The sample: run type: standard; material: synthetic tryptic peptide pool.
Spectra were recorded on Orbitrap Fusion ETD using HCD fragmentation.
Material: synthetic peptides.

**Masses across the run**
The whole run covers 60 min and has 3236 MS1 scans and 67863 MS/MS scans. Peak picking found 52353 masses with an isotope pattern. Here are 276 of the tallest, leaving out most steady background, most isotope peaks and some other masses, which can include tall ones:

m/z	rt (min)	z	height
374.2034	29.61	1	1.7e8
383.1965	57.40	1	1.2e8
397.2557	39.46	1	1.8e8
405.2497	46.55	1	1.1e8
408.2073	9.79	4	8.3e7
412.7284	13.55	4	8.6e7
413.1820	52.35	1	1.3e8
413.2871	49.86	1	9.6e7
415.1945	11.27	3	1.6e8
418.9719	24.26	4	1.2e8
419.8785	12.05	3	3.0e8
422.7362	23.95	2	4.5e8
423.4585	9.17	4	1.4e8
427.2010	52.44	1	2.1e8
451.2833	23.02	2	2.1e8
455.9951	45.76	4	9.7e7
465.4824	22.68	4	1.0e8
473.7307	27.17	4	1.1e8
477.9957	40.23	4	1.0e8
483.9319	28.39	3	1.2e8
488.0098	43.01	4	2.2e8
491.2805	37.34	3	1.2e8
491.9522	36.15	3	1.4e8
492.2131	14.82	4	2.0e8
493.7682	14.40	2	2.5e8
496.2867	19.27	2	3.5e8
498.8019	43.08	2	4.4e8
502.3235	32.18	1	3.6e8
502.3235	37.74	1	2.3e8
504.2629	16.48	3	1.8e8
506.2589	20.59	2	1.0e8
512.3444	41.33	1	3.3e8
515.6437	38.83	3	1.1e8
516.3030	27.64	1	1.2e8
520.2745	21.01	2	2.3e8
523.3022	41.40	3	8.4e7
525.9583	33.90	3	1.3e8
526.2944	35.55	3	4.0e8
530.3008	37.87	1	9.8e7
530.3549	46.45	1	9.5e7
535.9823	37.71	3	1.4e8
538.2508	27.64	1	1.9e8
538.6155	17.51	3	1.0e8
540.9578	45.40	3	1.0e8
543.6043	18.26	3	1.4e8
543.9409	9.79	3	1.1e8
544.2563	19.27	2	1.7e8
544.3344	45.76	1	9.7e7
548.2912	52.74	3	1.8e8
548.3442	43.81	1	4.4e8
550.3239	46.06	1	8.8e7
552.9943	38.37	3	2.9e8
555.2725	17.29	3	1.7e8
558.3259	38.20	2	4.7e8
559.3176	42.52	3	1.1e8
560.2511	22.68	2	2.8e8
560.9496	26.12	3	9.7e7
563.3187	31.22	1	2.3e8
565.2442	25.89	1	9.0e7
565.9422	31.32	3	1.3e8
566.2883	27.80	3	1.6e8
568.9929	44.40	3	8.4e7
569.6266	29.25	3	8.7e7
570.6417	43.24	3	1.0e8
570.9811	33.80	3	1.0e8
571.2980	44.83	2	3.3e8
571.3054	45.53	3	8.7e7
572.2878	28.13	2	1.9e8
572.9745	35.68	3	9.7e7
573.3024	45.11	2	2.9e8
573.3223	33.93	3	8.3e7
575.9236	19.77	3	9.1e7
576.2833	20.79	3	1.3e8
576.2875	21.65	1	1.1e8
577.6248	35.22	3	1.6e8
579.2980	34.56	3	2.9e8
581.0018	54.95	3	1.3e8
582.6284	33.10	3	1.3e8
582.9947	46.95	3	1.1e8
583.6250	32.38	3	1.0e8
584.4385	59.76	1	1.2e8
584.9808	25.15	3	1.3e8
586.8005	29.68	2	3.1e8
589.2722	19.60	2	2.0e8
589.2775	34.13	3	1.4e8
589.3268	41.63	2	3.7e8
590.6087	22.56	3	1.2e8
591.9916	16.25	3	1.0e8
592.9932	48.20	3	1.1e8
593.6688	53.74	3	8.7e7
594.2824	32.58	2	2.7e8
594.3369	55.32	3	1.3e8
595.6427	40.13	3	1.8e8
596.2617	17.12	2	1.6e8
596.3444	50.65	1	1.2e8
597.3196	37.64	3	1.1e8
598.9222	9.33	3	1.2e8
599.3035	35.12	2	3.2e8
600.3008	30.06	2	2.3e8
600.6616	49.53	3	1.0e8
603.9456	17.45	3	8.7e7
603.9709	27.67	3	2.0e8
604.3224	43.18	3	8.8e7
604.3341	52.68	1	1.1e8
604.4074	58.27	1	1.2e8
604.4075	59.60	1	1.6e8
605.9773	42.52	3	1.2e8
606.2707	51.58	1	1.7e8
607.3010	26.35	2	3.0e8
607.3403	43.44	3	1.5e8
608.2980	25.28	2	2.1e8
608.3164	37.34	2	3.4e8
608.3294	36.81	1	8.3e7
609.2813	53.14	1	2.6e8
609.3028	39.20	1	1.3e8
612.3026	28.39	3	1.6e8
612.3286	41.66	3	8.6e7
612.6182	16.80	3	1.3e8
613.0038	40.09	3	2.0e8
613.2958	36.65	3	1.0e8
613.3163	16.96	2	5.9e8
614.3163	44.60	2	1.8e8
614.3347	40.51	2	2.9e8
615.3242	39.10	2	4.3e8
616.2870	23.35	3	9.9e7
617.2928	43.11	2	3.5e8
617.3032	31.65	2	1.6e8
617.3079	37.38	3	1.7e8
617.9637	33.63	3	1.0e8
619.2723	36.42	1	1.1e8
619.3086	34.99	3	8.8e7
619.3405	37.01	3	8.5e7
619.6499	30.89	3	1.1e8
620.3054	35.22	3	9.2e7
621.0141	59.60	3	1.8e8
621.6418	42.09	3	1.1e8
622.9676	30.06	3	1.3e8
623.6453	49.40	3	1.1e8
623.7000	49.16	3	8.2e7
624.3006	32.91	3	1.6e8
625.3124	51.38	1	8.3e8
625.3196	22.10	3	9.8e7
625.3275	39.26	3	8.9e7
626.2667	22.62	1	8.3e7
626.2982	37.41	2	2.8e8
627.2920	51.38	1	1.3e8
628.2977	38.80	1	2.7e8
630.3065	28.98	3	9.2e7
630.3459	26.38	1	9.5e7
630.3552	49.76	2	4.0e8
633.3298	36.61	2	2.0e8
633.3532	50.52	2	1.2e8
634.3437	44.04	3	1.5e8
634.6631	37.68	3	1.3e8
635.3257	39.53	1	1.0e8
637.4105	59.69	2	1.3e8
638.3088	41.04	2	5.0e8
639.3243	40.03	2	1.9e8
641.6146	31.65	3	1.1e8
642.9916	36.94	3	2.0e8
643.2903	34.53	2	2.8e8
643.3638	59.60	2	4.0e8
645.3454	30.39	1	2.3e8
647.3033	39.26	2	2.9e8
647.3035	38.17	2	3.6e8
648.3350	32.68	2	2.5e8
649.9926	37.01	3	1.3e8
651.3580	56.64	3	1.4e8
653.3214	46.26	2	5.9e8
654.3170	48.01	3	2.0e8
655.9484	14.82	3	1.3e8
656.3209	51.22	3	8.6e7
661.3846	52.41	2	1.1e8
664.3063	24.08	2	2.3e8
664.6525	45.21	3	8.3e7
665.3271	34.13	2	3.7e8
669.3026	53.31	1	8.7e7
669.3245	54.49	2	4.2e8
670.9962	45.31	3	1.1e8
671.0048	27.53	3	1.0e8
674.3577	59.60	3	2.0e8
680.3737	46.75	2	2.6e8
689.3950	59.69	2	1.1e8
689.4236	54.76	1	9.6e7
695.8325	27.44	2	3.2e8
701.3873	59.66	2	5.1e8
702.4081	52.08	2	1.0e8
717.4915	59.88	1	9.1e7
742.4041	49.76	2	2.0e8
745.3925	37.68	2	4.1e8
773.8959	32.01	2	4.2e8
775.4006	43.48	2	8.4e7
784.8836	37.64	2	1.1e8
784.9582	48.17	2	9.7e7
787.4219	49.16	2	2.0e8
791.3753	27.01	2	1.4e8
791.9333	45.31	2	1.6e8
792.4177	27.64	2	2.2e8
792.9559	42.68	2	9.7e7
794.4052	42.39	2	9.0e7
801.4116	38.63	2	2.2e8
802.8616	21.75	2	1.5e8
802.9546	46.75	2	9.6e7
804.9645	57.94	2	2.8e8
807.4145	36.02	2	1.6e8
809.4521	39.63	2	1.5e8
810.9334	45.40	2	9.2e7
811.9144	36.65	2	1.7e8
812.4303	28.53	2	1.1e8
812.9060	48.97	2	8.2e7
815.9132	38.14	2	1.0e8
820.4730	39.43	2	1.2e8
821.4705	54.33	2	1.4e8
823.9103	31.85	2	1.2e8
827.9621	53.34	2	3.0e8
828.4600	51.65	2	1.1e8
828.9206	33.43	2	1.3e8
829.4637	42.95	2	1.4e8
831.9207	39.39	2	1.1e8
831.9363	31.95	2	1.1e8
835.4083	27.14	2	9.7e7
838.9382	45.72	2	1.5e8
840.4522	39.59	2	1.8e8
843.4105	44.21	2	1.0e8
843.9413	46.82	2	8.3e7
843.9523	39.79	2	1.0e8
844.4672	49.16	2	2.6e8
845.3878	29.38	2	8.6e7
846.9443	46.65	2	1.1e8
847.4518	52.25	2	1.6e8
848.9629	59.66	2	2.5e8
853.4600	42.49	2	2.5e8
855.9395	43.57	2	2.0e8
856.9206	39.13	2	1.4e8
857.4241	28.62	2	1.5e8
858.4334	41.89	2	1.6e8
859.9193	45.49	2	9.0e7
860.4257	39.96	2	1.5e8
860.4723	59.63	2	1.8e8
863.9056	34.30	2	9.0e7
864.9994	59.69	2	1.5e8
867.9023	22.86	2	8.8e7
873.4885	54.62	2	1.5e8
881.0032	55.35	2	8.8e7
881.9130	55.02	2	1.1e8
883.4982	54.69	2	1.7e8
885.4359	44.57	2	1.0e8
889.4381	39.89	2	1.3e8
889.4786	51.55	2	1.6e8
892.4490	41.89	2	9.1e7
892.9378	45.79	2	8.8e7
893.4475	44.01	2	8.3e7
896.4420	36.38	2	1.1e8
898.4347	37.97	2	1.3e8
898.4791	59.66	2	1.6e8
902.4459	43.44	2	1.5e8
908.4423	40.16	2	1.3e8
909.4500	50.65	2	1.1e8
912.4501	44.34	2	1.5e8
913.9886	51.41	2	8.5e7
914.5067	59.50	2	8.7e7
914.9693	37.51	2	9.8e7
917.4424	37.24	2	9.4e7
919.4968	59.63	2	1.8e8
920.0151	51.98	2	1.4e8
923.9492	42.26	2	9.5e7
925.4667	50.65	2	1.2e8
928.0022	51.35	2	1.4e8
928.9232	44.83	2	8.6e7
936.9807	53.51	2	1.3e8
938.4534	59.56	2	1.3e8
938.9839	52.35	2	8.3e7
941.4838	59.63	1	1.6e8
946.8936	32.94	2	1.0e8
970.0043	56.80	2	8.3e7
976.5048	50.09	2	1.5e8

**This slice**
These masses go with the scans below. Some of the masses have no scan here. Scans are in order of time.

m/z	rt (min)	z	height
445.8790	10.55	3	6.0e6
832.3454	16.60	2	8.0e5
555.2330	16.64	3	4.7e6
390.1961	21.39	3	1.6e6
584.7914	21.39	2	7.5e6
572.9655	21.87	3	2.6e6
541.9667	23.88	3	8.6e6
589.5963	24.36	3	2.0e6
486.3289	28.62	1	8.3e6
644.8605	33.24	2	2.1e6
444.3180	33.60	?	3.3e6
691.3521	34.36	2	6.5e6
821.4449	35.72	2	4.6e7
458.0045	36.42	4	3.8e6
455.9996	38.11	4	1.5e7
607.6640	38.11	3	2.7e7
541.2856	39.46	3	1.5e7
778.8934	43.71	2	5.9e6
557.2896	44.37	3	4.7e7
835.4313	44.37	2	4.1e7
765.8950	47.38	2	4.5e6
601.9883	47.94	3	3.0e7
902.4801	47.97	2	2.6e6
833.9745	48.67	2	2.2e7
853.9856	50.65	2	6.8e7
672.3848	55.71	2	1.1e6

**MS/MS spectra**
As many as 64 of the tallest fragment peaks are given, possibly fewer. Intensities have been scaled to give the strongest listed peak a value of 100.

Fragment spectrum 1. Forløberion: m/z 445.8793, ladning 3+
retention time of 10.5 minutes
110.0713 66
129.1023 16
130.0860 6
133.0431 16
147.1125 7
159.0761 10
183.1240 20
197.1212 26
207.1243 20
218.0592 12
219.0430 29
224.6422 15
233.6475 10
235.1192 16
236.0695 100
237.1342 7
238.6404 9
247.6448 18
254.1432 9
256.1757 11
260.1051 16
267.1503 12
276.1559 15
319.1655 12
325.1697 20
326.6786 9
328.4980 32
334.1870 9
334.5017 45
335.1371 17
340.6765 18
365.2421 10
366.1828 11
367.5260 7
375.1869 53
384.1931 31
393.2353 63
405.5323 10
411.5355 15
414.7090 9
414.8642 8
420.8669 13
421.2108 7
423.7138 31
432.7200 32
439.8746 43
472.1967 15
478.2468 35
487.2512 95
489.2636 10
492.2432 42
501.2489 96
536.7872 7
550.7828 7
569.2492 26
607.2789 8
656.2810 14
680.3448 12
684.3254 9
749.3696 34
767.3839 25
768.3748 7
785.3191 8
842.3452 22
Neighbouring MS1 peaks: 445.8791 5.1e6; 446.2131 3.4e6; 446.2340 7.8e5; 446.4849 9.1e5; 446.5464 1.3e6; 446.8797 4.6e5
Likeliest peptide: RVHTGESPHVC[+57.0215]G
ID confidence: 99%
Marked peaks: 110.0713 = immonium H | 133.0431 = immonium C(cam) | 159.0761 = internal-TG | 197.1212 = b3++ | 207.1243 = internal-PH-CO | 218.0592 = y2-H2O | 235.1192 = internal-PH | 236.0695 = y2 | 237.1342 = internal-VH | 238.6404 = b4-H2O++ | 247.6448 = b4++ | 256.1757 = b2 | 260.1051 = internal-VC[+57.0215] | 267.1503 = b5-H2O++ | 276.1559 = b5++ | 334.1870 = internal-PHV | 335.1371 = y3 | 340.6765 = b6++ | 365.2421 = a3 | 375.1869 = b7-H2O++ | 384.1931 = b7++ | 393.2353 = b3 | 423.7138 = b8-H2O++ | 432.7200 = b8++ | 439.8746 = prec-H2O+++ | 472.1967 = y4 | 492.2432 = b9-H2O++ | 501.2489 = b9++ | 550.7828 = b10++ | 569.2492 = y5 | 656.2810 = y6 | 680.3448 = b6 | 749.3696 = b7-H2O | 767.3839 = b7 | 768.3748 = b7 iso1 | 785.3191 = y7 | 842.3452 = y8

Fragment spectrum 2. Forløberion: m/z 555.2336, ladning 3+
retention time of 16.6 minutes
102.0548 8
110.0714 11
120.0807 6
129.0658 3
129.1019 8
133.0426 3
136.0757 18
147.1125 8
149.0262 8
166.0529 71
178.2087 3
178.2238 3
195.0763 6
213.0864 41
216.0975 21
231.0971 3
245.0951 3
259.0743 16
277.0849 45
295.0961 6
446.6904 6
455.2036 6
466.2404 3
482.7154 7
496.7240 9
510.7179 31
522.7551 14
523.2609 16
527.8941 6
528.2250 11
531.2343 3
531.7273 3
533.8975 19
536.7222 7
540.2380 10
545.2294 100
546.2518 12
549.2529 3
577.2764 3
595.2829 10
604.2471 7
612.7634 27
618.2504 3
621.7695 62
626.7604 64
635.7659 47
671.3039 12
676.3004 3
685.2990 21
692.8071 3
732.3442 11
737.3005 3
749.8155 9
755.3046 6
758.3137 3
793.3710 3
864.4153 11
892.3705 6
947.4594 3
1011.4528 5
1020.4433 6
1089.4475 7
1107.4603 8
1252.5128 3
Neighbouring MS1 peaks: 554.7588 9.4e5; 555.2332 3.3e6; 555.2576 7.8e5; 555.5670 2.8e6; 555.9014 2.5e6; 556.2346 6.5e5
Likeliest peptide: TNIHEHC[+57.0215]QSYVEM[+15.9949]
ID confidence: 99%
Marked peaks: 102.0548 = immonium E | 110.0714 = immonium H | 133.0426 = immonium C(cam) | 136.0757 = immonium Y | 166.0529 = y1 | 216.0975 = b2 | 231.0971 = y2-CH4SO | 277.0849 = y2-H2O | 295.0961 = y2 | 446.6904 = b7++ | 466.2404 = b4 | 510.7179 = b8++ | 533.8975 = prec-CH4SO+++ | 545.2294 = b9-H2O++ | 577.2764 = b5-H2O | 595.2829 = b5 | 626.7604 = b10-H2O++ | 635.7659 = b10++ | 676.3004 = b11-H2O++ | 685.2990 = b11++ | 732.3442 = b6 | 749.8155 = b12++ | 892.3705 = b7 | 1089.4475 = b9-H2O | 1107.4603 = b9 | 1252.5128 = b10-H2O

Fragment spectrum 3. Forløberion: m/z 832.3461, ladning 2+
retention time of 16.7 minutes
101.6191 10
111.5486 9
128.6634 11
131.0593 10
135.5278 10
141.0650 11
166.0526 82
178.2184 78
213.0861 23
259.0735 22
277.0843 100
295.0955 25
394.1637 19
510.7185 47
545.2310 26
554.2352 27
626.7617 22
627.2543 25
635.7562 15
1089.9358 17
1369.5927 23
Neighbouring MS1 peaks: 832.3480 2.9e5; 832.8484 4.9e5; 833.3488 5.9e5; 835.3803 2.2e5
Same neutral mass as scan 2, in a different charge state and at about the same time. Recurring here: that scan's b8++, y1 and y2.
Likeliest peptide: TNIHEHC[+57.0215]QSYVEM[+15.9949]
ID confidence: 90%
Marked peaks: 166.0526 = y1 | 277.0843 = y2-H2O | 295.0955 = y2 | 394.1637 = y3 | 510.7185 = b8++ | 545.2310 = b9-H2O++ | 554.2352 = b9++ | 626.7617 = b10-H2O++ | 627.2543 = b10-NH3++ | 1369.5927 = b11

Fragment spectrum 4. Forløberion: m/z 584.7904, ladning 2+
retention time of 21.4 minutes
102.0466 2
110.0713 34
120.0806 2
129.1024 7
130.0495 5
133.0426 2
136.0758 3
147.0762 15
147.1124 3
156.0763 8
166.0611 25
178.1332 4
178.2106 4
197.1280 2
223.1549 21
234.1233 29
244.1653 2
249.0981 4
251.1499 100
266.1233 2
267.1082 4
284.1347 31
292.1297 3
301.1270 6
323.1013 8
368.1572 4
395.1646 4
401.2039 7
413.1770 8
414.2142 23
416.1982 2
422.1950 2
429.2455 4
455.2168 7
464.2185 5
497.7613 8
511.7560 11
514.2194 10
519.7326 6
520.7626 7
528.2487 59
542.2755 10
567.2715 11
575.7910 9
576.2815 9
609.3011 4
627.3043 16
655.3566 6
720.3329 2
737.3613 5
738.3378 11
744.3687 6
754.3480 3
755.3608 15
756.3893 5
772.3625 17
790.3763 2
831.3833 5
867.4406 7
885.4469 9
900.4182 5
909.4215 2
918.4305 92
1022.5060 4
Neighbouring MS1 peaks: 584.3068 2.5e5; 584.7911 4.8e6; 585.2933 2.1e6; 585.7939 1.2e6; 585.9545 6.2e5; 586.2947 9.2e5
Likeliest peptide: LHYQLTEHQ
ID confidence: 99%
Marked peaks: 110.0713 = immonium H | 130.0495 = y1-NH3 | 136.0758 = immonium Y | 147.0762 = y1 | 223.1549 = a2 | 251.1499 = b2 | 266.1233 = y2-H2O | 267.1082 = y2-NH3 | 284.1347 = y2 | 292.1297 = internal-YQ | 301.1270 = internal-HY | 368.1572 = internal-TEH | 395.1646 = y3-H2O | 413.1770 = y3 | 414.2142 = b3 | 511.7560 = b8++ | 514.2194 = y4 | 519.7326 = y8-NH3++ | 528.2487 = y8++ | 542.2755 = b4 | 575.7910 = prec-H2O++ | 576.2815 = prec-NH3++ | 609.3011 = y5-H2O | 627.3043 = y5 | 655.3566 = b5 | 737.3613 = y6-H2O | 738.3378 = y6-NH3 | 755.3608 = y6 | 867.4406 = b7-H2O | 885.4469 = b7 | 900.4182 = y7-H2O | 918.4305 = y7 | 1022.5060 = b8

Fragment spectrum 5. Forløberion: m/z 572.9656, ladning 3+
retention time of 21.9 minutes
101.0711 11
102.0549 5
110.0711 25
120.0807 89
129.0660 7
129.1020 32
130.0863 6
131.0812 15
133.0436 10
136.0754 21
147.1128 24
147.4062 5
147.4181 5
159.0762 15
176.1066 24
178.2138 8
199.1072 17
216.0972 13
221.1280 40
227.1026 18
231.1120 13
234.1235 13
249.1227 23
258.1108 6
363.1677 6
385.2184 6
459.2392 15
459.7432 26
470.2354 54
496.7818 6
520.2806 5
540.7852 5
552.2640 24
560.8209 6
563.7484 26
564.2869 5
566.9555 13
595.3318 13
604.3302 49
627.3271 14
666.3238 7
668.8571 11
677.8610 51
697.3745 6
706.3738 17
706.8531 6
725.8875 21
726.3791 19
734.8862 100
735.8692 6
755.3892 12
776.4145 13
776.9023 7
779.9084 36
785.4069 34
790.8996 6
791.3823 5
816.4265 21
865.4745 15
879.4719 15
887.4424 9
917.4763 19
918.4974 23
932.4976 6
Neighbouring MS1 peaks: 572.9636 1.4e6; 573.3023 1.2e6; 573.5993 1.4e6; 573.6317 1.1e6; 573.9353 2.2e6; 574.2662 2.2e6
Likeliest peptide: FTNFSQLSAHAKTHK
ID confidence: 99%
Marked peaks: 101.0711 = immonium Q | 110.0711 = immonium H | 120.0807 = immonium F | 129.1020 = y1-H2O | 130.0863 = y1-NH3 | 131.0812 = internal-SA-CO | 147.1128 = y1 | 159.0762 = internal-SA | 216.0972 = internal-TN | 221.1280 = a2 | 231.1120 = b2-H2O | 249.1227 = b2 | 363.1677 = b3 | 385.2184 = y3 | 496.7818 = y9++ | 560.8209 = y10++ | 566.9555 = prec-H2O+++ | 595.3318 = y11-H2O++ | 604.3302 = y11++ | 668.8571 = y12-H2O++ | 677.8610 = y12++ | 725.8875 = y13-H2O++ | 726.3791 = y13-NH3++ | 734.8862 = y13++ | 776.4145 = y14-H2O++ | 785.4069 = y14++ | 879.4719 = y8

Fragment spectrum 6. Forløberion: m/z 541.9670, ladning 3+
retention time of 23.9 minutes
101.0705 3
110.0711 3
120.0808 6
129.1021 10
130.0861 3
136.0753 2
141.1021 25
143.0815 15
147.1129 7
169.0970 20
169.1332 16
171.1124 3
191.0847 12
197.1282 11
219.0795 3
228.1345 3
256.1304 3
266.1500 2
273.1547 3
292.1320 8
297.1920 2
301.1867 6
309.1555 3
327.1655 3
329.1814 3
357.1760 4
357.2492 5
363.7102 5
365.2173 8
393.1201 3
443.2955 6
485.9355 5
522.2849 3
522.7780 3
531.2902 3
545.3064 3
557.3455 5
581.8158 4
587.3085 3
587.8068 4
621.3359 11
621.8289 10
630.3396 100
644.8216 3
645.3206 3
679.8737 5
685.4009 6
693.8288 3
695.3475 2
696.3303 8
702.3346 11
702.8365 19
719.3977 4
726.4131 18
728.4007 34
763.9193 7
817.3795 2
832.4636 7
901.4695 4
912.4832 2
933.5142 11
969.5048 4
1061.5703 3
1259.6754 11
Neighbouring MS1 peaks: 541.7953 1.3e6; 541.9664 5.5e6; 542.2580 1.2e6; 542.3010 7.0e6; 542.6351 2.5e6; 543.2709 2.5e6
Likeliest peptide: PAPVPTQTFQNPAKK
ID confidence: 99%
Marked peaks: 101.0705 = immonium Q | 120.0808 = immonium F | 129.1021 = y1-H2O | 130.0861 = y1-NH3 | 141.1021 = a2 | 147.1129 = y1 | 169.0970 = b2 | 169.1332 = internal-PV-CO | 197.1282 = internal-PV | 266.1500 = b3 | 297.1920 = internal-PAK | 309.1555 = internal-PTQ-H2O | 327.1655 = internal-PTQ | 365.2173 = b4 | 443.2955 = y4 | 485.9355 = y13+++ | 522.2849 = y9-H2O++ | 522.7780 = y9-NH3++ | 531.2902 = y9++ | 545.3064 = b6-H2O | 557.3455 = y5 | 581.8158 = y10++ | 621.3359 = y11-H2O++ | 621.8289 = y11-NH3++ | 630.3396 = y11++ | 679.8737 = y12++ | 685.4009 = y6 | 719.3977 = y13-H2O++ | 728.4007 = y13++ | 763.9193 = y14++ | 832.4636 = y7 | 933.5142 = y8 | 1061.5703 = y9 | 1259.6754 = y11

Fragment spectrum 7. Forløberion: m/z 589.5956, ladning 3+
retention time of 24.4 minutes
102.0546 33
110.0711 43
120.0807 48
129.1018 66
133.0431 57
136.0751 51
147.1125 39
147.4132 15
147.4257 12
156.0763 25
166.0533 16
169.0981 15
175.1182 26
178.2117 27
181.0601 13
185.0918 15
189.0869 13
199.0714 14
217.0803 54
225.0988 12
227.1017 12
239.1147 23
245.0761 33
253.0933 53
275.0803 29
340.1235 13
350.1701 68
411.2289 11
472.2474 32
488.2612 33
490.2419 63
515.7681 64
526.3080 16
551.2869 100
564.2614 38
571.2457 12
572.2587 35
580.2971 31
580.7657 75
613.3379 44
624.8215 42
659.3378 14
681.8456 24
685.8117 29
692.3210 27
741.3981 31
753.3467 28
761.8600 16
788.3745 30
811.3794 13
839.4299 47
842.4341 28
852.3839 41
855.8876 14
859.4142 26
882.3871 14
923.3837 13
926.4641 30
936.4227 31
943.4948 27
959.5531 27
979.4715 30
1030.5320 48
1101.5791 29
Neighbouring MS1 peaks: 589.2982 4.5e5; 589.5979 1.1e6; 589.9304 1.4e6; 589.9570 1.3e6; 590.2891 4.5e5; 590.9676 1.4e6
Likeliest peptide: DEC[+57.0215]NFASTTQSHLTR
ID confidence: 99%
Marked peaks: 102.0546 = immonium E | 110.0711 = immonium H | 120.0807 = immonium F | 133.0431 = immonium C(cam) | 175.1182 = y1 | 217.0803 = a2 | 245.0761 = b2 | 472.2474 = y8++ | 515.7681 = y9++ | 526.3080 = y4 | 551.2869 = y10++ | 613.3379 = y5 | 624.8215 = y11++ | 681.8456 = y12++ | 741.3981 = y6 | 753.3467 = y13-NH3++ | 761.8600 = y13++ | 842.4341 = y7 | 926.4641 = y8-NH3 | 943.4948 = y8 | 1030.5320 = y9 | 1101.5791 = y10

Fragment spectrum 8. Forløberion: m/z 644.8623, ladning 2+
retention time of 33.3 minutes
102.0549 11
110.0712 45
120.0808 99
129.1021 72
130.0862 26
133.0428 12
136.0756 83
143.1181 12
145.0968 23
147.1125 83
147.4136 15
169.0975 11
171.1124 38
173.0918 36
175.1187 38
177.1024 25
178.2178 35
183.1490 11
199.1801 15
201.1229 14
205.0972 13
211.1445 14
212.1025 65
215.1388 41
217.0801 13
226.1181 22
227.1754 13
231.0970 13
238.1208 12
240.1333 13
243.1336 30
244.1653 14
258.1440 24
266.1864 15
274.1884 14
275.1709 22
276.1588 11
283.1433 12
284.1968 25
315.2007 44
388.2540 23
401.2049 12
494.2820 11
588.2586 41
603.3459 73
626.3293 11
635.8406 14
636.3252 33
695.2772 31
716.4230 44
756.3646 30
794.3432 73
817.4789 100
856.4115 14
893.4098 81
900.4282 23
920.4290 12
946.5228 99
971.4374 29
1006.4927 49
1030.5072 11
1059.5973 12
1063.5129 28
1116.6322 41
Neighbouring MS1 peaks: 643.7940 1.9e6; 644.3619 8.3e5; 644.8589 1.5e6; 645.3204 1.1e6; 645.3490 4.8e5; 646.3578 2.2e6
Likeliest peptide: unidentified

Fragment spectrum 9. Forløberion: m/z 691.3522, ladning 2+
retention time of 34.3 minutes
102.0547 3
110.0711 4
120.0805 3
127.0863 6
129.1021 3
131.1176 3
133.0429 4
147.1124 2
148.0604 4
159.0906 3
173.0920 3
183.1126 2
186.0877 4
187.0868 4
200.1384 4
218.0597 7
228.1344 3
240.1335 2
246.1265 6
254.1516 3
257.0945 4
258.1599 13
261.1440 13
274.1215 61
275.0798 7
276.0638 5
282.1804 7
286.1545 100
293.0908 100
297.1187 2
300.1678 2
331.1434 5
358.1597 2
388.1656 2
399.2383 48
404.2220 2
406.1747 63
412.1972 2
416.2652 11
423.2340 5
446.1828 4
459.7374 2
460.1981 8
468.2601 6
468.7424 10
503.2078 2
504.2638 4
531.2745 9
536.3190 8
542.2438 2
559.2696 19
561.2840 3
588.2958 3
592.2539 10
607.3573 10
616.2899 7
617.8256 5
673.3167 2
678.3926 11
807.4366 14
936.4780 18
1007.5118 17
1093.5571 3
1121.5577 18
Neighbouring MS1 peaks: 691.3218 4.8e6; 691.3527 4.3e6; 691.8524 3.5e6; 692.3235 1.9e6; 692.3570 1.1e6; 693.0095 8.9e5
Likeliest peptide: TALHLAAEEANLE
ID confidence: 99%
Marked peaks: 102.0547 = immonium E | 110.0711 = immonium H | 148.0604 = y1 | 173.0920 = b2 | 261.1440 = y2 | 358.1597 = y3-NH3 | 404.2220 = b8++ | 423.2340 = b4 | 459.7374 = b9-H2O++ | 468.7424 = b9++ | 504.2638 = b10++ | 536.3190 = b5 | 561.2840 = b11++ | 607.3573 = b6 | 617.8256 = b12++ | 678.3926 = b7 | 807.4366 = b8 | 936.4780 = b9 | 1007.5118 = b10 | 1093.5571 = a11 | 1121.5577 = b11

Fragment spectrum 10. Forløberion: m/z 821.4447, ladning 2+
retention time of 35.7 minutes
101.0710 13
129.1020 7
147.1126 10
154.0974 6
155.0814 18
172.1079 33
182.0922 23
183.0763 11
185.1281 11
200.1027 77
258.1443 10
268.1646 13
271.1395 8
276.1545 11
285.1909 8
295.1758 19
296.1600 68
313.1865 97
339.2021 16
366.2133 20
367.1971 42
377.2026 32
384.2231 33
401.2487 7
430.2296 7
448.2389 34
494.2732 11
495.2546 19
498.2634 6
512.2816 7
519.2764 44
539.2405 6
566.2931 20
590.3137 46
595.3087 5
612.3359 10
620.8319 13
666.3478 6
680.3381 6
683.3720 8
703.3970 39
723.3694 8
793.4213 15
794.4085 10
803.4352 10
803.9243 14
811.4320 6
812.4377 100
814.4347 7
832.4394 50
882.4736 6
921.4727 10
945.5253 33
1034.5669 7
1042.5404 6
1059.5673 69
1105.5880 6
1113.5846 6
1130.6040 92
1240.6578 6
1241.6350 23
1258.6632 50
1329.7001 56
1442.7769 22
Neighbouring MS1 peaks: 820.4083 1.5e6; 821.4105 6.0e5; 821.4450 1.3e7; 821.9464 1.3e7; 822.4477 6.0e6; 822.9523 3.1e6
Likeliest peptide: QALAQANLELAAATEK
ID confidence: 99%
Marked peaks: 101.0710 = a1 | 129.1020 = y1-H2O | 147.1126 = y1 | 172.1079 = a2 | 182.0922 = b2-H2O | 183.0763 = b2-NH3 | 185.1281 = internal-AL | 200.1027 = b2 | 258.1443 = y2-H2O | 271.1395 = internal-AQA | 276.1545 = y2 | 285.1909 = a3 | 295.1758 = b3-H2O | 296.1600 = b3-NH3 | 313.1865 = b3 | 366.2133 = b4-H2O | 367.1971 = b4-NH3 | 377.2026 = y3 | 384.2231 = b4 | 430.2296 = y4-H2O | 448.2389 = y4 | 494.2732 = b5-H2O | 495.2546 = b5-NH3 | 512.2816 = b5 | 519.2764 = y5 | 566.2931 = b6-NH3 | 590.3137 = y6 | 620.8319 = y12-H2O++ | 680.3381 = b7-NH3 | 703.3970 = y7 | 793.4213 = b8-NH3 | 812.4377 = prec-H2O++ | 814.4347 = y8-H2O | 832.4394 = y8 | 921.4727 = b9-H2O | 945.5253 = y9 | 1034.5669 = b10-H2O | 1042.5404 = y10-NH3 | 1059.5673 = y10 | 1105.5880 = b11-H2O | 1113.5846 = y11-NH3 | 1130.6040 = y11 | 1240.6578 = y12-H2O | 1241.6350 = y12-NH3 | 1258.6632 = y12 | 1329.7001 = y13 | 1442.7769 = y14

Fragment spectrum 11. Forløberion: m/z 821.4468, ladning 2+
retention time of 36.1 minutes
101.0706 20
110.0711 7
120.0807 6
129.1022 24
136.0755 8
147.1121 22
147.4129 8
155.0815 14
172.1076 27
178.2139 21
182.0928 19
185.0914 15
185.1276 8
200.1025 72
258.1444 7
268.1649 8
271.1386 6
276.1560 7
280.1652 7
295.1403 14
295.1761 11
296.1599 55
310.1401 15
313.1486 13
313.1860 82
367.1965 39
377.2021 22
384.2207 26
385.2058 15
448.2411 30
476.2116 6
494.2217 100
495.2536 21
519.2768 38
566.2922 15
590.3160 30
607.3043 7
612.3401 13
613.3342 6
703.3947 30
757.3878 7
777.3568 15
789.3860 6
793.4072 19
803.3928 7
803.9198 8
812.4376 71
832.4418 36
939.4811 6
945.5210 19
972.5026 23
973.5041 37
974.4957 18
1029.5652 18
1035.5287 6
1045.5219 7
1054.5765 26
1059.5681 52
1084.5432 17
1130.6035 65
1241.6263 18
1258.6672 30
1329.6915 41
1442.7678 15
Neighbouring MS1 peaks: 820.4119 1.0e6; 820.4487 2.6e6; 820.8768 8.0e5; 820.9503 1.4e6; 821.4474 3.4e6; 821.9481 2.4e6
Same precursor as scan 10 and at about the same time. Recurring here: scan 10's y7, y8, y9, y10, y11, y12, y13 and y14.
Likeliest peptide: QALAQANLELAAATEK
ID confidence: 99%
Marked peaks: 101.0706 = a1 | 129.1022 = y1-H2O | 147.1121 = y1 | 172.1076 = a2 | 182.0928 = b2-H2O | 185.1276 = internal-AL | 200.1025 = b2 | 258.1444 = y2-H2O | 271.1386 = internal-AQA | 276.1560 = y2 | 295.1761 = b3-H2O | 296.1599 = b3-NH3 | 313.1860 = b3 | 367.1965 = b4-NH3 | 377.2021 = y3 | 384.2207 = b4 | 385.2058 = internal-ELAA | 448.2411 = y4 | 495.2536 = b5-NH3 | 519.2768 = y5 | 566.2922 = b6-NH3 | 590.3160 = y6 | 703.3947 = y7 | 793.4072 = b8-NH3 | 812.4376 = prec-H2O++ | 832.4418 = y8 | 939.4811 = b9 | 945.5210 = y9 | 1035.5287 = b10-NH3 | 1059.5681 = y10 | 1130.6035 = y11 | 1241.6263 = y12-NH3 | 1258.6672 = y12 | 1329.6915 = y13 | 1442.7678 = y14

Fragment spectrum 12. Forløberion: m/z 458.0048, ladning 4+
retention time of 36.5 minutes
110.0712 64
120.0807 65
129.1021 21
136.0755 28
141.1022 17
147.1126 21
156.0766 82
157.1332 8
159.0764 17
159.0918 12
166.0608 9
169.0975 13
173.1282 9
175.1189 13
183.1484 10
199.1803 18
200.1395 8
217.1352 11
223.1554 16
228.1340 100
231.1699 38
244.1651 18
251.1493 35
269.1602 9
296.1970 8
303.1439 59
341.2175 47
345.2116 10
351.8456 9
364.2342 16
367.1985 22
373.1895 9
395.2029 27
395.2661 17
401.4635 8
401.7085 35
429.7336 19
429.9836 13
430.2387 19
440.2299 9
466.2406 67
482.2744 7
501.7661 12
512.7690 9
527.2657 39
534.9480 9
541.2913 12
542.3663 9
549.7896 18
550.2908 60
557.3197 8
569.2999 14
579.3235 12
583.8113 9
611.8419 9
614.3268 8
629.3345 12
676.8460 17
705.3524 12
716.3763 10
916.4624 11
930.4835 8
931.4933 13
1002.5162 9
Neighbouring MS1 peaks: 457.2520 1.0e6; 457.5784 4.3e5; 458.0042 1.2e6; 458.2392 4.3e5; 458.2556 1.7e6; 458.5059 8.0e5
Likeliest peptide: LHLIWIHAEHLAGYR
ID confidence: 99%
Marked peaks: 110.0712 = immonium H | 136.0755 = immonium Y | 159.0918 = immonium W | 175.1189 = y1 | 223.1554 = a2 | 251.1493 = b2 | 351.8456 = y9+++ | 364.2342 = b3 | 367.1985 = y12++++ | 395.2029 = y3 | 429.7336 = y14++++ | 429.9836 = y14++++ iso1 | 430.2387 = y14++++ iso2 | 466.2406 = y4 | 527.2657 = y9++ | 557.3197 = b9++ | 579.3235 = y5 | 583.8113 = y10++ | 676.8460 = y11++ | 716.3763 = y6 | 916.4624 = y8

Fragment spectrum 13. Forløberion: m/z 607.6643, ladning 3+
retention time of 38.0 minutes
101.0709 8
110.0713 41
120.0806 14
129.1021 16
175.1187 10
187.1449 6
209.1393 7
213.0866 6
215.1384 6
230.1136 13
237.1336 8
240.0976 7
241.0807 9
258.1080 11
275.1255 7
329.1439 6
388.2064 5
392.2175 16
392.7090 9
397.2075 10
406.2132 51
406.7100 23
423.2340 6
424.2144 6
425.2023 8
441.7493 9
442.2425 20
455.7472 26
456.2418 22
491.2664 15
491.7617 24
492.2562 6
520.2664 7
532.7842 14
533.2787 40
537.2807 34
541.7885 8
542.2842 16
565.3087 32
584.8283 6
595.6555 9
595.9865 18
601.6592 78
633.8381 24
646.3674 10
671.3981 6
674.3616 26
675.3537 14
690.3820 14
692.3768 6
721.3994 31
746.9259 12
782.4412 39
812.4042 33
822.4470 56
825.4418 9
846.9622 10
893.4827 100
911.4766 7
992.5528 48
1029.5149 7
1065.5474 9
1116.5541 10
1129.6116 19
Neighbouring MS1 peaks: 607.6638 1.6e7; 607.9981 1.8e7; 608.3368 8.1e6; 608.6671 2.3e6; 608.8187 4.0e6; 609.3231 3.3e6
Likeliest peptide: QEALLHHVATIANTFR
ID confidence: 99%
Marked peaks: 101.0709 = a1 | 110.0713 = immonium H | 120.0806 = immonium F | 175.1187 = y1 | 187.1449 = internal-TI-CO | 209.1393 = internal-HV-CO | 215.1384 = internal-TI | 230.1136 = a2 | 237.1336 = internal-HV | 240.0976 = b2-H2O | 241.0807 = b2-NH3 | 258.1080 = b2 | 275.1255 = internal-HH | 329.1439 = b3 | 388.2064 = internal-LHH | 406.2132 = y3-NH3 | 406.7100 = b7-NH3++ | 423.2340 = y3 | 424.2144 = b4-H2O | 425.2023 = b4-NH3 | 455.7472 = b8-H2O++ | 456.2418 = b8-NH3++ | 491.2664 = b9-H2O++ | 491.7617 = b9-NH3++ | 492.2562 = b9-NH3++ iso1 | 537.2807 = y4 | 541.7885 = b10-H2O++ | 542.2842 = b10-NH3++ | 565.3087 = y10++ | 601.6592 = prec-H2O+++ | 633.8381 = y11++ | 674.3616 = b6-H2O | 675.3537 = b6-H2O iso1 | 690.3820 = y12++ | 692.3768 = b6 | 721.3994 = y6 | 746.9259 = y13++ | 782.4412 = y14++ | 812.4042 = b7-NH3 | 822.4470 = y7 | 846.9622 = y15++ | 893.4827 = y8 | 911.4766 = b8-NH3 | 992.5528 = y9 | 1129.6116 = y10

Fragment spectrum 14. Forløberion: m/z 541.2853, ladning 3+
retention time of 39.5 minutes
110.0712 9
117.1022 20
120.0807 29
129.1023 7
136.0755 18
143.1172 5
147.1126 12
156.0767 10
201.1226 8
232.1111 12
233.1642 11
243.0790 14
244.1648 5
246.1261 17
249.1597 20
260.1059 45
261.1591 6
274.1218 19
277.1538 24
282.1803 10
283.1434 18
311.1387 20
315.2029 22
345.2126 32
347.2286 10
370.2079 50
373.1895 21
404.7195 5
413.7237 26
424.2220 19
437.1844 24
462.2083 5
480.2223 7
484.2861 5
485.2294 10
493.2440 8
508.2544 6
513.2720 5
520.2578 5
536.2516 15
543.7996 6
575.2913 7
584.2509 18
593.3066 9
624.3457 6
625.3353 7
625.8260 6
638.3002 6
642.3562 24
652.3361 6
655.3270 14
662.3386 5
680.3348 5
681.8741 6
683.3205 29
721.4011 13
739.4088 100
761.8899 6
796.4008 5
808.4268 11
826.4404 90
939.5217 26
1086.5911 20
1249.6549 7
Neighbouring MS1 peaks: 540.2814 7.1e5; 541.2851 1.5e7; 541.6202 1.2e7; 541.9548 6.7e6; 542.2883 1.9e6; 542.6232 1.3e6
Likeliest peptide: VC[+57.0215]LYFISPTGHSLK
ID confidence: 99%
Marked peaks: 110.0712 = immonium H | 120.0807 = immonium F | 129.1023 = y1-H2O | 136.0755 = immonium Y | 147.1126 = y1 | 201.1226 = internal-IS | 232.1111 = a2 | 233.1642 = internal-FI-CO | 246.1261 = internal-C[+57.0215]L-CO | 249.1597 = internal-LY-CO | 260.1059 = b2 | 261.1591 = internal-FI | 274.1218 = internal-C[+57.0215]L | 277.1538 = internal-LY | 283.1434 = internal-YF-CO | 311.1387 = internal-YF | 347.2286 = y3 | 370.2079 = y7++ | 373.1895 = b3 | 404.7195 = y8-H2O++ | 413.7237 = y8++ | 424.2220 = internal-LYF | 437.1844 = internal-C[+57.0215]LY | 480.2223 = internal-PTGHS | 484.2861 = y4 | 508.2544 = a4 | 536.2516 = b4 | 543.7996 = y10++ | 584.2509 = internal-C[+57.0215]LYF | 593.3066 = internal-PTGHSL | 624.3457 = y6-H2O | 625.3353 = y11++ | 625.8260 = y11++ iso1 | 642.3562 = y6 | 655.3270 = a5 | 681.8741 = y12++ | 683.3205 = b5 | 721.4011 = y7-H2O | 739.4088 = y7 | 761.8899 = y13++ | 796.4008 = b6 | 808.4268 = y8-H2O | 826.4404 = y8 | 939.5217 = y9 | 1086.5911 = y10 | 1249.6549 = y11

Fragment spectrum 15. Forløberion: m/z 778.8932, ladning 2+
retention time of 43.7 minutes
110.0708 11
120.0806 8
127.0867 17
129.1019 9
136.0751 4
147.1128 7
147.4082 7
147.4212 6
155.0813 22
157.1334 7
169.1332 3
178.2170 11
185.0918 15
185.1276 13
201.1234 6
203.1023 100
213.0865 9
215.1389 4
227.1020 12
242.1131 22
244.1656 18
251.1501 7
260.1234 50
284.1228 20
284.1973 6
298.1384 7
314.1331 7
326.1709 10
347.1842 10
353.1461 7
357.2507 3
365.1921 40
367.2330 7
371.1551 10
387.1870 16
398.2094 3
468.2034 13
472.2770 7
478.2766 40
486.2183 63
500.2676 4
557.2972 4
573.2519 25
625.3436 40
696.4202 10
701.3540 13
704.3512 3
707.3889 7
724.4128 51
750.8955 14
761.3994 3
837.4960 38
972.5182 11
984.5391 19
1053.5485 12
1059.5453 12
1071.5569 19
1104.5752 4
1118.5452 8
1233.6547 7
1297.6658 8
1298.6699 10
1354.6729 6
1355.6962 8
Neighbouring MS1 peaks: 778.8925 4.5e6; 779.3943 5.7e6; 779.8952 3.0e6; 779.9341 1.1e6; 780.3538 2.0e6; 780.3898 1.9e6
Likeliest peptide: NLHIFVIM[+15.9949]SPEGPS
ID confidence: 99%
Marked peaks: 110.0708 = immonium H | 120.0806 = immonium F | 127.0867 = internal-GP-CO | 155.0813 = internal-GP | 185.0918 = y2-H2O | 203.1023 = y2 | 227.1020 = internal-PE | 242.1131 = y3-H2O | 251.1501 = internal-LH | 260.1234 = y3 | 284.1228 = internal-PEG | 314.1331 = internal-SPE | 347.1842 = b3-H2O | 365.1921 = b3 | 371.1551 = y4-H2O | 468.2034 = y5-H2O | 478.2766 = b4 | 486.2183 = y5 | 573.2519 = y6 | 625.3436 = b5 | 696.4202 = a6 | 707.3889 = b6-NH3 | 724.4128 = b6 | 837.4960 = b7 | 984.5391 = b8 | 1053.5485 = b9-H2O | 1071.5569 = b9 | 1233.6547 = b11-CH4SO | 1297.6658 = b11 | 1298.6699 = b11 iso1 | 1354.6729 = b12 | 1355.6962 = b12 iso1

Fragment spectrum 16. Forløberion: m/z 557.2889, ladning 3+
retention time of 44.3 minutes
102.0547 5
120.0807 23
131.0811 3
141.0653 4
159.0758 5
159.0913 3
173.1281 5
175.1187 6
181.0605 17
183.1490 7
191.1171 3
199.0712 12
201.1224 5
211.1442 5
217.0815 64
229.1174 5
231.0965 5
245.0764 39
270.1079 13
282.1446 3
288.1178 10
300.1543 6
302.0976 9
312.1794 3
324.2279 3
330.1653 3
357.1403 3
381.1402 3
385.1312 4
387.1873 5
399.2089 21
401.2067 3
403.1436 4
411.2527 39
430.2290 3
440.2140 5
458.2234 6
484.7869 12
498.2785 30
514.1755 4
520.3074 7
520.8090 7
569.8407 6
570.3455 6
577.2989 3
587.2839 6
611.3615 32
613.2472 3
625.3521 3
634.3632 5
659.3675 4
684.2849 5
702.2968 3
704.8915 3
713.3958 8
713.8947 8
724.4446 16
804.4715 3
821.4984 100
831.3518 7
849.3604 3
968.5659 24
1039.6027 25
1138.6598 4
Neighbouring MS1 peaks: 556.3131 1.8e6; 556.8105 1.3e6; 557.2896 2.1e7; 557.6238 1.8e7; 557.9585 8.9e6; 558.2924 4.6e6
Likeliest peptide: DEGTEVAFPLLVSHR
ID confidence: 99%
Marked peaks: 102.0547 = immonium E | 120.0807 = immonium F | 131.0811 = internal-GT-CO | 141.0653 = internal-GT-H2O | 159.0758 = internal-GT | 175.1187 = y1 | 183.1490 = internal-PL-CO | 201.1224 = internal-EV-CO | 211.1442 = internal-PL | 217.0815 = a2 | 229.1174 = internal-EV | 231.0965 = internal-TE | 245.0764 = b2 | 270.1079 = internal-EGT-H2O | 282.1446 = internal-EVA-H2O | 288.1178 = internal-EGT | 300.1543 = internal-EVA | 302.0976 = b3 | 312.1794 = y2 | 324.2279 = internal-PLL | 330.1653 = internal-TEV | 385.1312 = b4-H2O | 387.1873 = internal-GTEV | 399.2089 = y3 | 401.2067 = internal-TEVA | 403.1436 = b4 | 411.2527 = y7++ | 484.7869 = y8++ | 498.2785 = y4 | 514.1755 = b5-H2O | 520.3074 = y9++ | 520.8090 = y9++ iso1 | 569.8407 = y10++ | 570.3455 = y10++ iso1 | 611.3615 = y5 | 613.2472 = b6-H2O | 625.3521 = y11-H2O++ | 634.3632 = y11++ | 684.2849 = b7-H2O | 702.2968 = b7 | 713.3958 = y13++ | 713.8947 = y13++ iso1 | 724.4446 = y6 | 804.4715 = y7-NH3 | 821.4984 = y7 | 831.3518 = b8-H2O | 849.3604 = b8 | 968.5659 = y8 | 1039.6027 = y9

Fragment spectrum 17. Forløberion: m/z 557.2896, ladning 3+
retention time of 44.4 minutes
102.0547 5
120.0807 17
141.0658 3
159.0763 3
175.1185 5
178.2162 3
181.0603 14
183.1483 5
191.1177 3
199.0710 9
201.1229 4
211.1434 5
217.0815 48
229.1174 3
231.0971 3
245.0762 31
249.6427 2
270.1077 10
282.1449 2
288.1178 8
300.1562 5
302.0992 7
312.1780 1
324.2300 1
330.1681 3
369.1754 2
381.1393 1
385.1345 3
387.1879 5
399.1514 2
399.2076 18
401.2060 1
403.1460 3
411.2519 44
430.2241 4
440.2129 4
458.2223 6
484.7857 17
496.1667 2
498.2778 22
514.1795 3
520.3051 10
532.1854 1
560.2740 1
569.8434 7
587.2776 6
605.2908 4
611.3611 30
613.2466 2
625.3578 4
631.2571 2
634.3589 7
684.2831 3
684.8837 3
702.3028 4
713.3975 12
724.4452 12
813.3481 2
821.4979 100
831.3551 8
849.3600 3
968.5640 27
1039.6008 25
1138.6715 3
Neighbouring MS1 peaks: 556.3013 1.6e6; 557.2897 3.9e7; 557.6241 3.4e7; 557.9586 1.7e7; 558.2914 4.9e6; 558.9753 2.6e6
Same precursor as scan 16 and at about the same time. The peaks in common include scan 16's y7++, y8, y8++, y9, y9++, y10++, y11++ and y13++.
Likeliest peptide: DEGTEVAFPLLVSHR
ID confidence: 99%
Marked peaks: 102.0547 = immonium E | 120.0807 = immonium F | 141.0658 = internal-GT-H2O | 159.0763 = internal-GT | 175.1185 = y1 | 183.1483 = internal-PL-CO | 201.1229 = internal-EV-CO | 211.1434 = internal-PL | 217.0815 = a2 | 229.1174 = internal-EV | 231.0971 = internal-TE | 245.0762 = b2 | 249.6427 = y4++ | 270.1077 = internal-EGT-H2O | 282.1449 = internal-EVA-H2O | 288.1178 = internal-EGT | 300.1562 = internal-EVA | 302.0992 = b3 | 312.1780 = y2 | 324.2300 = internal-PLL | 330.1681 = internal-TEV | 385.1345 = b4-H2O | 387.1879 = internal-GTEV | 399.2076 = y3 | 401.2060 = internal-TEVA | 403.1460 = b4 | 411.2519 = y7++ | 484.7857 = y8++ | 498.2778 = y4 | 514.1795 = b5-H2O | 520.3051 = y9++ | 532.1854 = b5 | 569.8434 = y10++ | 611.3611 = y5 | 613.2466 = b6-H2O | 625.3578 = y11-H2O++ | 631.2571 = b6 | 634.3589 = y11++ | 684.2831 = b7-H2O | 684.8837 = y12++ | 713.3975 = y13++ | 724.4452 = y6 | 821.4979 = y7 | 831.3551 = b8-H2O | 849.3600 = b8 | 968.5640 = y8 | 1039.6008 = y9 | 1138.6715 = y10

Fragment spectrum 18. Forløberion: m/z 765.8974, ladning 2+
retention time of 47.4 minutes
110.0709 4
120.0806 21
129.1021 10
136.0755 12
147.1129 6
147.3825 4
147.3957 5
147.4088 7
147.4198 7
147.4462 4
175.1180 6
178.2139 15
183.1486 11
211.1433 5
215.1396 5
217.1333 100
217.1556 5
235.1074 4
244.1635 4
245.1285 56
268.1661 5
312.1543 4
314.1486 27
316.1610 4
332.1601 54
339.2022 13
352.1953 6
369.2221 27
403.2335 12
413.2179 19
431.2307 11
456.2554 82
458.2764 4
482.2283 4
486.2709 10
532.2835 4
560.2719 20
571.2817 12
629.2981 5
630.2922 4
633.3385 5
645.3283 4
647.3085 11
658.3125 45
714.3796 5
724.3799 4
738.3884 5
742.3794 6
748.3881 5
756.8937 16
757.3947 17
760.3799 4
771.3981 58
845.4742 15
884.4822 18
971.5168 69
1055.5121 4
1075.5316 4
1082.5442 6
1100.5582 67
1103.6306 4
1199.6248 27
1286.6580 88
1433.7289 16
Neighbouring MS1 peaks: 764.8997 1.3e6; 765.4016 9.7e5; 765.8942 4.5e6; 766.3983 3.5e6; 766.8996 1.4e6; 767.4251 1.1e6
Likeliest peptide: PFSVESLLSDSPPR
ID confidence: 99%
Marked peaks: 120.0806 = immonium F | 175.1180 = y1 | 217.1333 = a2 | 235.1074 = internal-FS | 245.1285 = b2 | 314.1486 = b3-H2O | 332.1601 = b3 | 352.1953 = y3-NH3 | 369.2221 = y3 | 403.2335 = a4 | 413.2179 = b4-H2O | 431.2307 = b4 | 456.2554 = y4 | 532.2835 = a5 | 560.2719 = b5 | 571.2817 = y5 | 629.2981 = b6-H2O | 630.2922 = b6-H2O iso1 | 647.3085 = b6 | 658.3125 = y6 | 742.3794 = b7-H2O | 756.8937 = prec-H2O++ | 757.3947 = prec-H2O++ iso1 | 760.3799 = b7 | 771.3981 = y7 | 884.4822 = y8 | 971.5168 = y9 | 1075.5316 = b10 | 1082.5442 = y10-H2O | 1100.5582 = y10 | 1199.6248 = y11 | 1286.6580 = y12 | 1433.7289 = y13

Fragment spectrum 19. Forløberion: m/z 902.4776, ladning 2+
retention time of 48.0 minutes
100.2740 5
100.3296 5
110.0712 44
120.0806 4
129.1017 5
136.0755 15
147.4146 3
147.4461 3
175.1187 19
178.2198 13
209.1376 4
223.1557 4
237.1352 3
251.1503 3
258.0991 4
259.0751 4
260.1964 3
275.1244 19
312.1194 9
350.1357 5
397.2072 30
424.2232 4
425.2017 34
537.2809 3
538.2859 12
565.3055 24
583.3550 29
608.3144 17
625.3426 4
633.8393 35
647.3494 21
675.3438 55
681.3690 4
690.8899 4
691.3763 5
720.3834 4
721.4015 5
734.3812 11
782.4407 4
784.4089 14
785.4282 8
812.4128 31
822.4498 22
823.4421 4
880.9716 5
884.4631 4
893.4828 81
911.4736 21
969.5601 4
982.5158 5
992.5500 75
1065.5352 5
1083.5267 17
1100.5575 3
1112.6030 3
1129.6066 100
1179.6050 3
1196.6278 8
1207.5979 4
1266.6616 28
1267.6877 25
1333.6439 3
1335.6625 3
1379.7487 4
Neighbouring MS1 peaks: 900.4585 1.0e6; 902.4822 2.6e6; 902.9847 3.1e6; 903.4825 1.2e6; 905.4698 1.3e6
Against scan 13, the neutral mass is about 17.03 Da lighter. Recurring here: scan 13's y6, y7, y8, y9, y10, y10++, y11++ and y14++. Shifted by that mass: that scan's b3 to 312.1194, b6 to 675.3438.
Likeliest peptide: [-17.0265]-QEALLHHVATIANTFR
ID confidence: 99%
Marked peaks: 110.0712 = immonium H | 120.0806 = immonium F | 175.1187 = y1 | 209.1376 = internal-HV-CO | 223.1557 = internal-LH-CO | 237.1352 = internal-HV | 251.1503 = internal-LH | 275.1244 = internal-HH | 312.1194 = b3 | 397.2072 = a4 | 425.2017 = b4 | 537.2809 = y4 | 538.2859 = b5 | 565.3055 = y10++ | 608.3144 = y5 | 625.3426 = b12-H2O++ | 633.8393 = y11++ | 647.3494 = a6 | 675.3438 = b6 | 681.3690 = y12-H2O++ | 691.3763 = b13++ | 721.4015 = y6 | 782.4407 = y14++ | 784.4089 = a7 | 812.4128 = b7 | 822.4498 = y7 | 823.4421 = y7 iso1 | 893.4828 = y8 | 911.4736 = b8 | 982.5158 = b9 | 992.5500 = y9 | 1065.5352 = b10-H2O | 1112.6030 = y10-NH3 | 1129.6066 = y10 | 1179.6050 = b11-NH3 | 1196.6278 = b11 | 1266.6616 = y11 | 1267.6877 = b12 | 1379.7487 = y12

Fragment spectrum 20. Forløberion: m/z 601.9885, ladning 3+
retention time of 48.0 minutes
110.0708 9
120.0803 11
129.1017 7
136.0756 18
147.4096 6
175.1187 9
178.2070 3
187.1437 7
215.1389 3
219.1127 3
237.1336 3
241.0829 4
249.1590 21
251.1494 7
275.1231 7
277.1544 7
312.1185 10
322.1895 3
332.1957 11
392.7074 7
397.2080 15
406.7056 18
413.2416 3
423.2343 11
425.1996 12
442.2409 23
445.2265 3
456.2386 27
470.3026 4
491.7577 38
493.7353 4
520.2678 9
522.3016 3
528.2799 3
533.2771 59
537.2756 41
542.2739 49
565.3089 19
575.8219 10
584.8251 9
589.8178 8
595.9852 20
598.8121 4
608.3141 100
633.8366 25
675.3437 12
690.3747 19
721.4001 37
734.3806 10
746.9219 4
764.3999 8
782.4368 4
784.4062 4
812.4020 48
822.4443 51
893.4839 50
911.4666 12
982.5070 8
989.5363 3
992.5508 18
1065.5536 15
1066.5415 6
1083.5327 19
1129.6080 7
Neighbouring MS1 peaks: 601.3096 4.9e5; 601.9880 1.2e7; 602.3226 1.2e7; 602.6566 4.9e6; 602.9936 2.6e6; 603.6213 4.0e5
The same neutral mass as scan 19, in a different charge state and at about the same time. Shared peaks include that scan's y6, y7, y8, y9, y10, y10++, y11++ and y14++.
Likeliest peptide: [-17.0265]-QEALLHHVATIANTFR
ID confidence: 99%
Marked peaks: 110.0708 = immonium H | 120.0803 = immonium F | 175.1187 = y1 | 187.1437 = internal-TI-CO | 215.1389 = internal-TI | 237.1336 = internal-HV | 241.0829 = b2 | 251.1494 = internal-LH | 275.1231 = internal-HH | 312.1185 = b3 | 322.1895 = y2 | 397.2080 = a4 | 406.7056 = b7++ | 423.2343 = y3 | 425.1996 = b4 | 445.2265 = internal-HHVA | 456.2386 = b8++ | 491.7577 = b9++ | 533.2771 = b10-H2O++ | 537.2756 = y4 | 565.3089 = y10++ | 589.8178 = b11-H2O++ | 595.9852 = prec-H2O+++ | 608.3141 = y5 | 633.8366 = y11++ | 675.3437 = b6 | 690.3747 = y12++ | 721.4001 = y6 | 746.9219 = y13++ | 782.4368 = y14++ | 784.4062 = a7 | 812.4020 = b7 | 822.4443 = y7 | 893.4839 = y8 | 911.4666 = b8 | 982.5070 = b9 | 992.5508 = y9 | 1065.5536 = b10-H2O | 1066.5415 = b10-H2O iso1 | 1129.6080 = y10

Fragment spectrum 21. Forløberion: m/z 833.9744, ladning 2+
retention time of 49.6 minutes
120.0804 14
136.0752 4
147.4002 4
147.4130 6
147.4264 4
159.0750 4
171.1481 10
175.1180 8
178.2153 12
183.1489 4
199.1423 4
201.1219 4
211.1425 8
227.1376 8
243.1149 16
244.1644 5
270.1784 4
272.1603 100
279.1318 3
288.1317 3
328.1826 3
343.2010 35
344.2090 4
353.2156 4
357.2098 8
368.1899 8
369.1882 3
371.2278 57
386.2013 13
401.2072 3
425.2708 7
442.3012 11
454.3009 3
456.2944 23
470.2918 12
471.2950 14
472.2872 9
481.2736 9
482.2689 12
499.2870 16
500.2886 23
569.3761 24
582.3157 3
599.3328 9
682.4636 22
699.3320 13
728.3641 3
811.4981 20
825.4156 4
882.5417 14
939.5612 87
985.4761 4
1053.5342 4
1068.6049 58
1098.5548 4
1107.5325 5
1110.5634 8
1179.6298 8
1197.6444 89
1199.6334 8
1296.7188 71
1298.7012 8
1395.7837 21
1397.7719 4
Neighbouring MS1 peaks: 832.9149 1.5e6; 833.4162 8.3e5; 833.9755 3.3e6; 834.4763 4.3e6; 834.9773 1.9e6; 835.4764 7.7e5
Likeliest peptide: TGIVVEEGAEILLAPR
ID confidence: 99%
Marked peaks: 159.0750 = b2 | 171.1481 = internal-VV-CO | 175.1180 = y1 | 199.1423 = internal-VV | 244.1644 = a3 | 270.1784 = internal-GIV | 272.1603 = b3 | 328.1826 = internal-VVE | 343.2010 = y3 | 344.2090 = y3 iso1 | 353.2156 = b4-H2O | 371.2278 = b4 | 442.3012 = a5 | 456.2944 = y4 | 470.2918 = b5 | 569.3761 = y5 | 599.3328 = b6 | 682.4636 = y6 | 728.3641 = b7 | 811.4981 = y7 | 882.5417 = y8 | 939.5612 = y9 | 985.4761 = b10 | 1068.6049 = y10 | 1098.5548 = b11 | 1179.6298 = y11-H2O | 1197.6444 = y11 | 1296.7188 = y12 | 1395.7837 = b14

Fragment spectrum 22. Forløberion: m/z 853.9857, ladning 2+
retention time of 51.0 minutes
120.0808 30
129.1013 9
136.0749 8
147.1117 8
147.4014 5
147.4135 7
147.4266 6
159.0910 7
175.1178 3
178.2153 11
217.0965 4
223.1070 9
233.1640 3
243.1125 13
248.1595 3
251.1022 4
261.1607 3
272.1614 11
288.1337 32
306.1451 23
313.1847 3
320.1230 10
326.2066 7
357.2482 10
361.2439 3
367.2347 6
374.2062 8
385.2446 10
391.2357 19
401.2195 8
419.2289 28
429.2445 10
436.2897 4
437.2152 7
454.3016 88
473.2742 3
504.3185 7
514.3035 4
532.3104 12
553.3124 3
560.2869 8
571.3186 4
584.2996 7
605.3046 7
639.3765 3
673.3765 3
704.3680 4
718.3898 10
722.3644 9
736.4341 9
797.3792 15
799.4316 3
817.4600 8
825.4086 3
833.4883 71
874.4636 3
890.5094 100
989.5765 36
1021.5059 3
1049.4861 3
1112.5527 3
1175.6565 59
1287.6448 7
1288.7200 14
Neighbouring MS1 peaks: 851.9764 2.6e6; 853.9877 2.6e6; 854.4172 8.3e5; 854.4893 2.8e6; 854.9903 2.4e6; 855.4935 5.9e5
Likeliest peptide: FSALIWVGPPGQPPLK
ID confidence: 99%
Marked peaks: 120.0808 = immonium F | 129.1013 = y1-H2O | 147.1117 = y1 | 159.0910 = immonium W | 217.0965 = b2-H2O | 272.1614 = internal-SAL | 288.1337 = b3-H2O | 306.1451 = b3 | 357.2482 = y3 | 385.2446 = internal-SALI | 391.2357 = a4 | 401.2195 = b4-H2O | 419.2289 = b4 | 436.2897 = y4-H2O | 454.3016 = y4 | 504.3185 = a5 | 514.3035 = b5-H2O | 532.3104 = b5 | 639.3765 = y6 | 718.3898 = b6 | 736.4341 = y7 | 817.4600 = b7 | 833.4883 = y8 | 890.5094 = y9 | 989.5765 = y10 | 1175.6565 = y11

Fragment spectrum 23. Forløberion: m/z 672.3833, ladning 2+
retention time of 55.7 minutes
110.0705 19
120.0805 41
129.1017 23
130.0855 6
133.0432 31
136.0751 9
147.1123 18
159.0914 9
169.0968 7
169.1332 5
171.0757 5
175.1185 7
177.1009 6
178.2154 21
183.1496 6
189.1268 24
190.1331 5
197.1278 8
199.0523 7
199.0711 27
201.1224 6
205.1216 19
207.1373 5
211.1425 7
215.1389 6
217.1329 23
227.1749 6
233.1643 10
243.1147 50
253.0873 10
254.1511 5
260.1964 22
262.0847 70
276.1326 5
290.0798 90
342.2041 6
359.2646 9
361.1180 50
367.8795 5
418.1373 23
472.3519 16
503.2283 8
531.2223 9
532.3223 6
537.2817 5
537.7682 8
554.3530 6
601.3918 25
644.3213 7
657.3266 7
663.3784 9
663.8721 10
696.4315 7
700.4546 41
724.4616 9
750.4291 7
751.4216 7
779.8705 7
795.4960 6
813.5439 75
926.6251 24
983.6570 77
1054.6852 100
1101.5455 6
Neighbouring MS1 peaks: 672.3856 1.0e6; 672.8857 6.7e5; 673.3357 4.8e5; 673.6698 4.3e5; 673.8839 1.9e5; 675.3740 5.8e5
Likeliest peptide: C[+57.0215]EAGLLVELVLK
ID confidence: 99%
Marked peaks: 129.1017 = y1-H2O | 130.0855 = y1-NH3 | 133.0432 = a1 | 147.1123 = y1 | 227.1749 = internal-LL | 260.1964 = y2 | 262.0847 = a2 | 290.0798 = b2 | 342.2041 = internal-LVE | 359.2646 = y3 | 361.1180 = b3 | 418.1373 = b4 | 472.3519 = y4 | 503.2283 = a5 | 531.2223 = b5 | 601.3918 = y5 | 663.3784 = prec-H2O++ | 663.8721 = prec-NH3++ | 700.4546 = y6 | 813.5439 = y7 | 926.6251 = y8 | 983.6570 = y9 | 1054.6852 = y10

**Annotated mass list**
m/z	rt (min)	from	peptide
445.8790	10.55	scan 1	RVHTGESPHVC[+57.0215]G
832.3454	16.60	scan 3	TNIHEHC[+57.0215]QSYVEM[+15.9949]
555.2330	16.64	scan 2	TNIHEHC[+57.0215]QSYVEM[+15.9949]
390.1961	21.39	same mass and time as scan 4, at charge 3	LHYQLTEHQ
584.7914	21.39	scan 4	LHYQLTEHQ
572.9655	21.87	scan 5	FTNFSQLSAHAKTHK
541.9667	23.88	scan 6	PAPVPTQTFQNPAKK
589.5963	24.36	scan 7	DEC[+57.0215]NFASTTQSHLTR
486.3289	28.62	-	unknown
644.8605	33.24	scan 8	unknown
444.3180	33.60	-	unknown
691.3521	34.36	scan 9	TALHLAAEEANLE
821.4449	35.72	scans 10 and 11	QALAQANLELAAATEK
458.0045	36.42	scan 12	LHLIWIHAEHLAGYR
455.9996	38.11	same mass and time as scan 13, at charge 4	QEALLHHVATIANTFR
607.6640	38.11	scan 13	QEALLHHVATIANTFR
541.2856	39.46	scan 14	VC[+57.0215]LYFISPTGHSLK
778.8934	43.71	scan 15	NLHIFVIM[+15.9949]SPEGPS
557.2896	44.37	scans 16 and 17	DEGTEVAFPLLVSHR
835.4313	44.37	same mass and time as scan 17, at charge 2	DEGTEVAFPLLVSHR
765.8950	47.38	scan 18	PFSVESLLSDSPPR
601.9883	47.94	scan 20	[-17.0265]-QEALLHHVATIANTFR
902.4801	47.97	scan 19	[-17.0265]-QEALLHHVATIANTFR
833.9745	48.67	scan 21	TGIVVEEGAEILLAPR
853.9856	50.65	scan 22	FSALIWVGPPGQPPLK
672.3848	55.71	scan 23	C[+57.0215]EAGLLVELVLK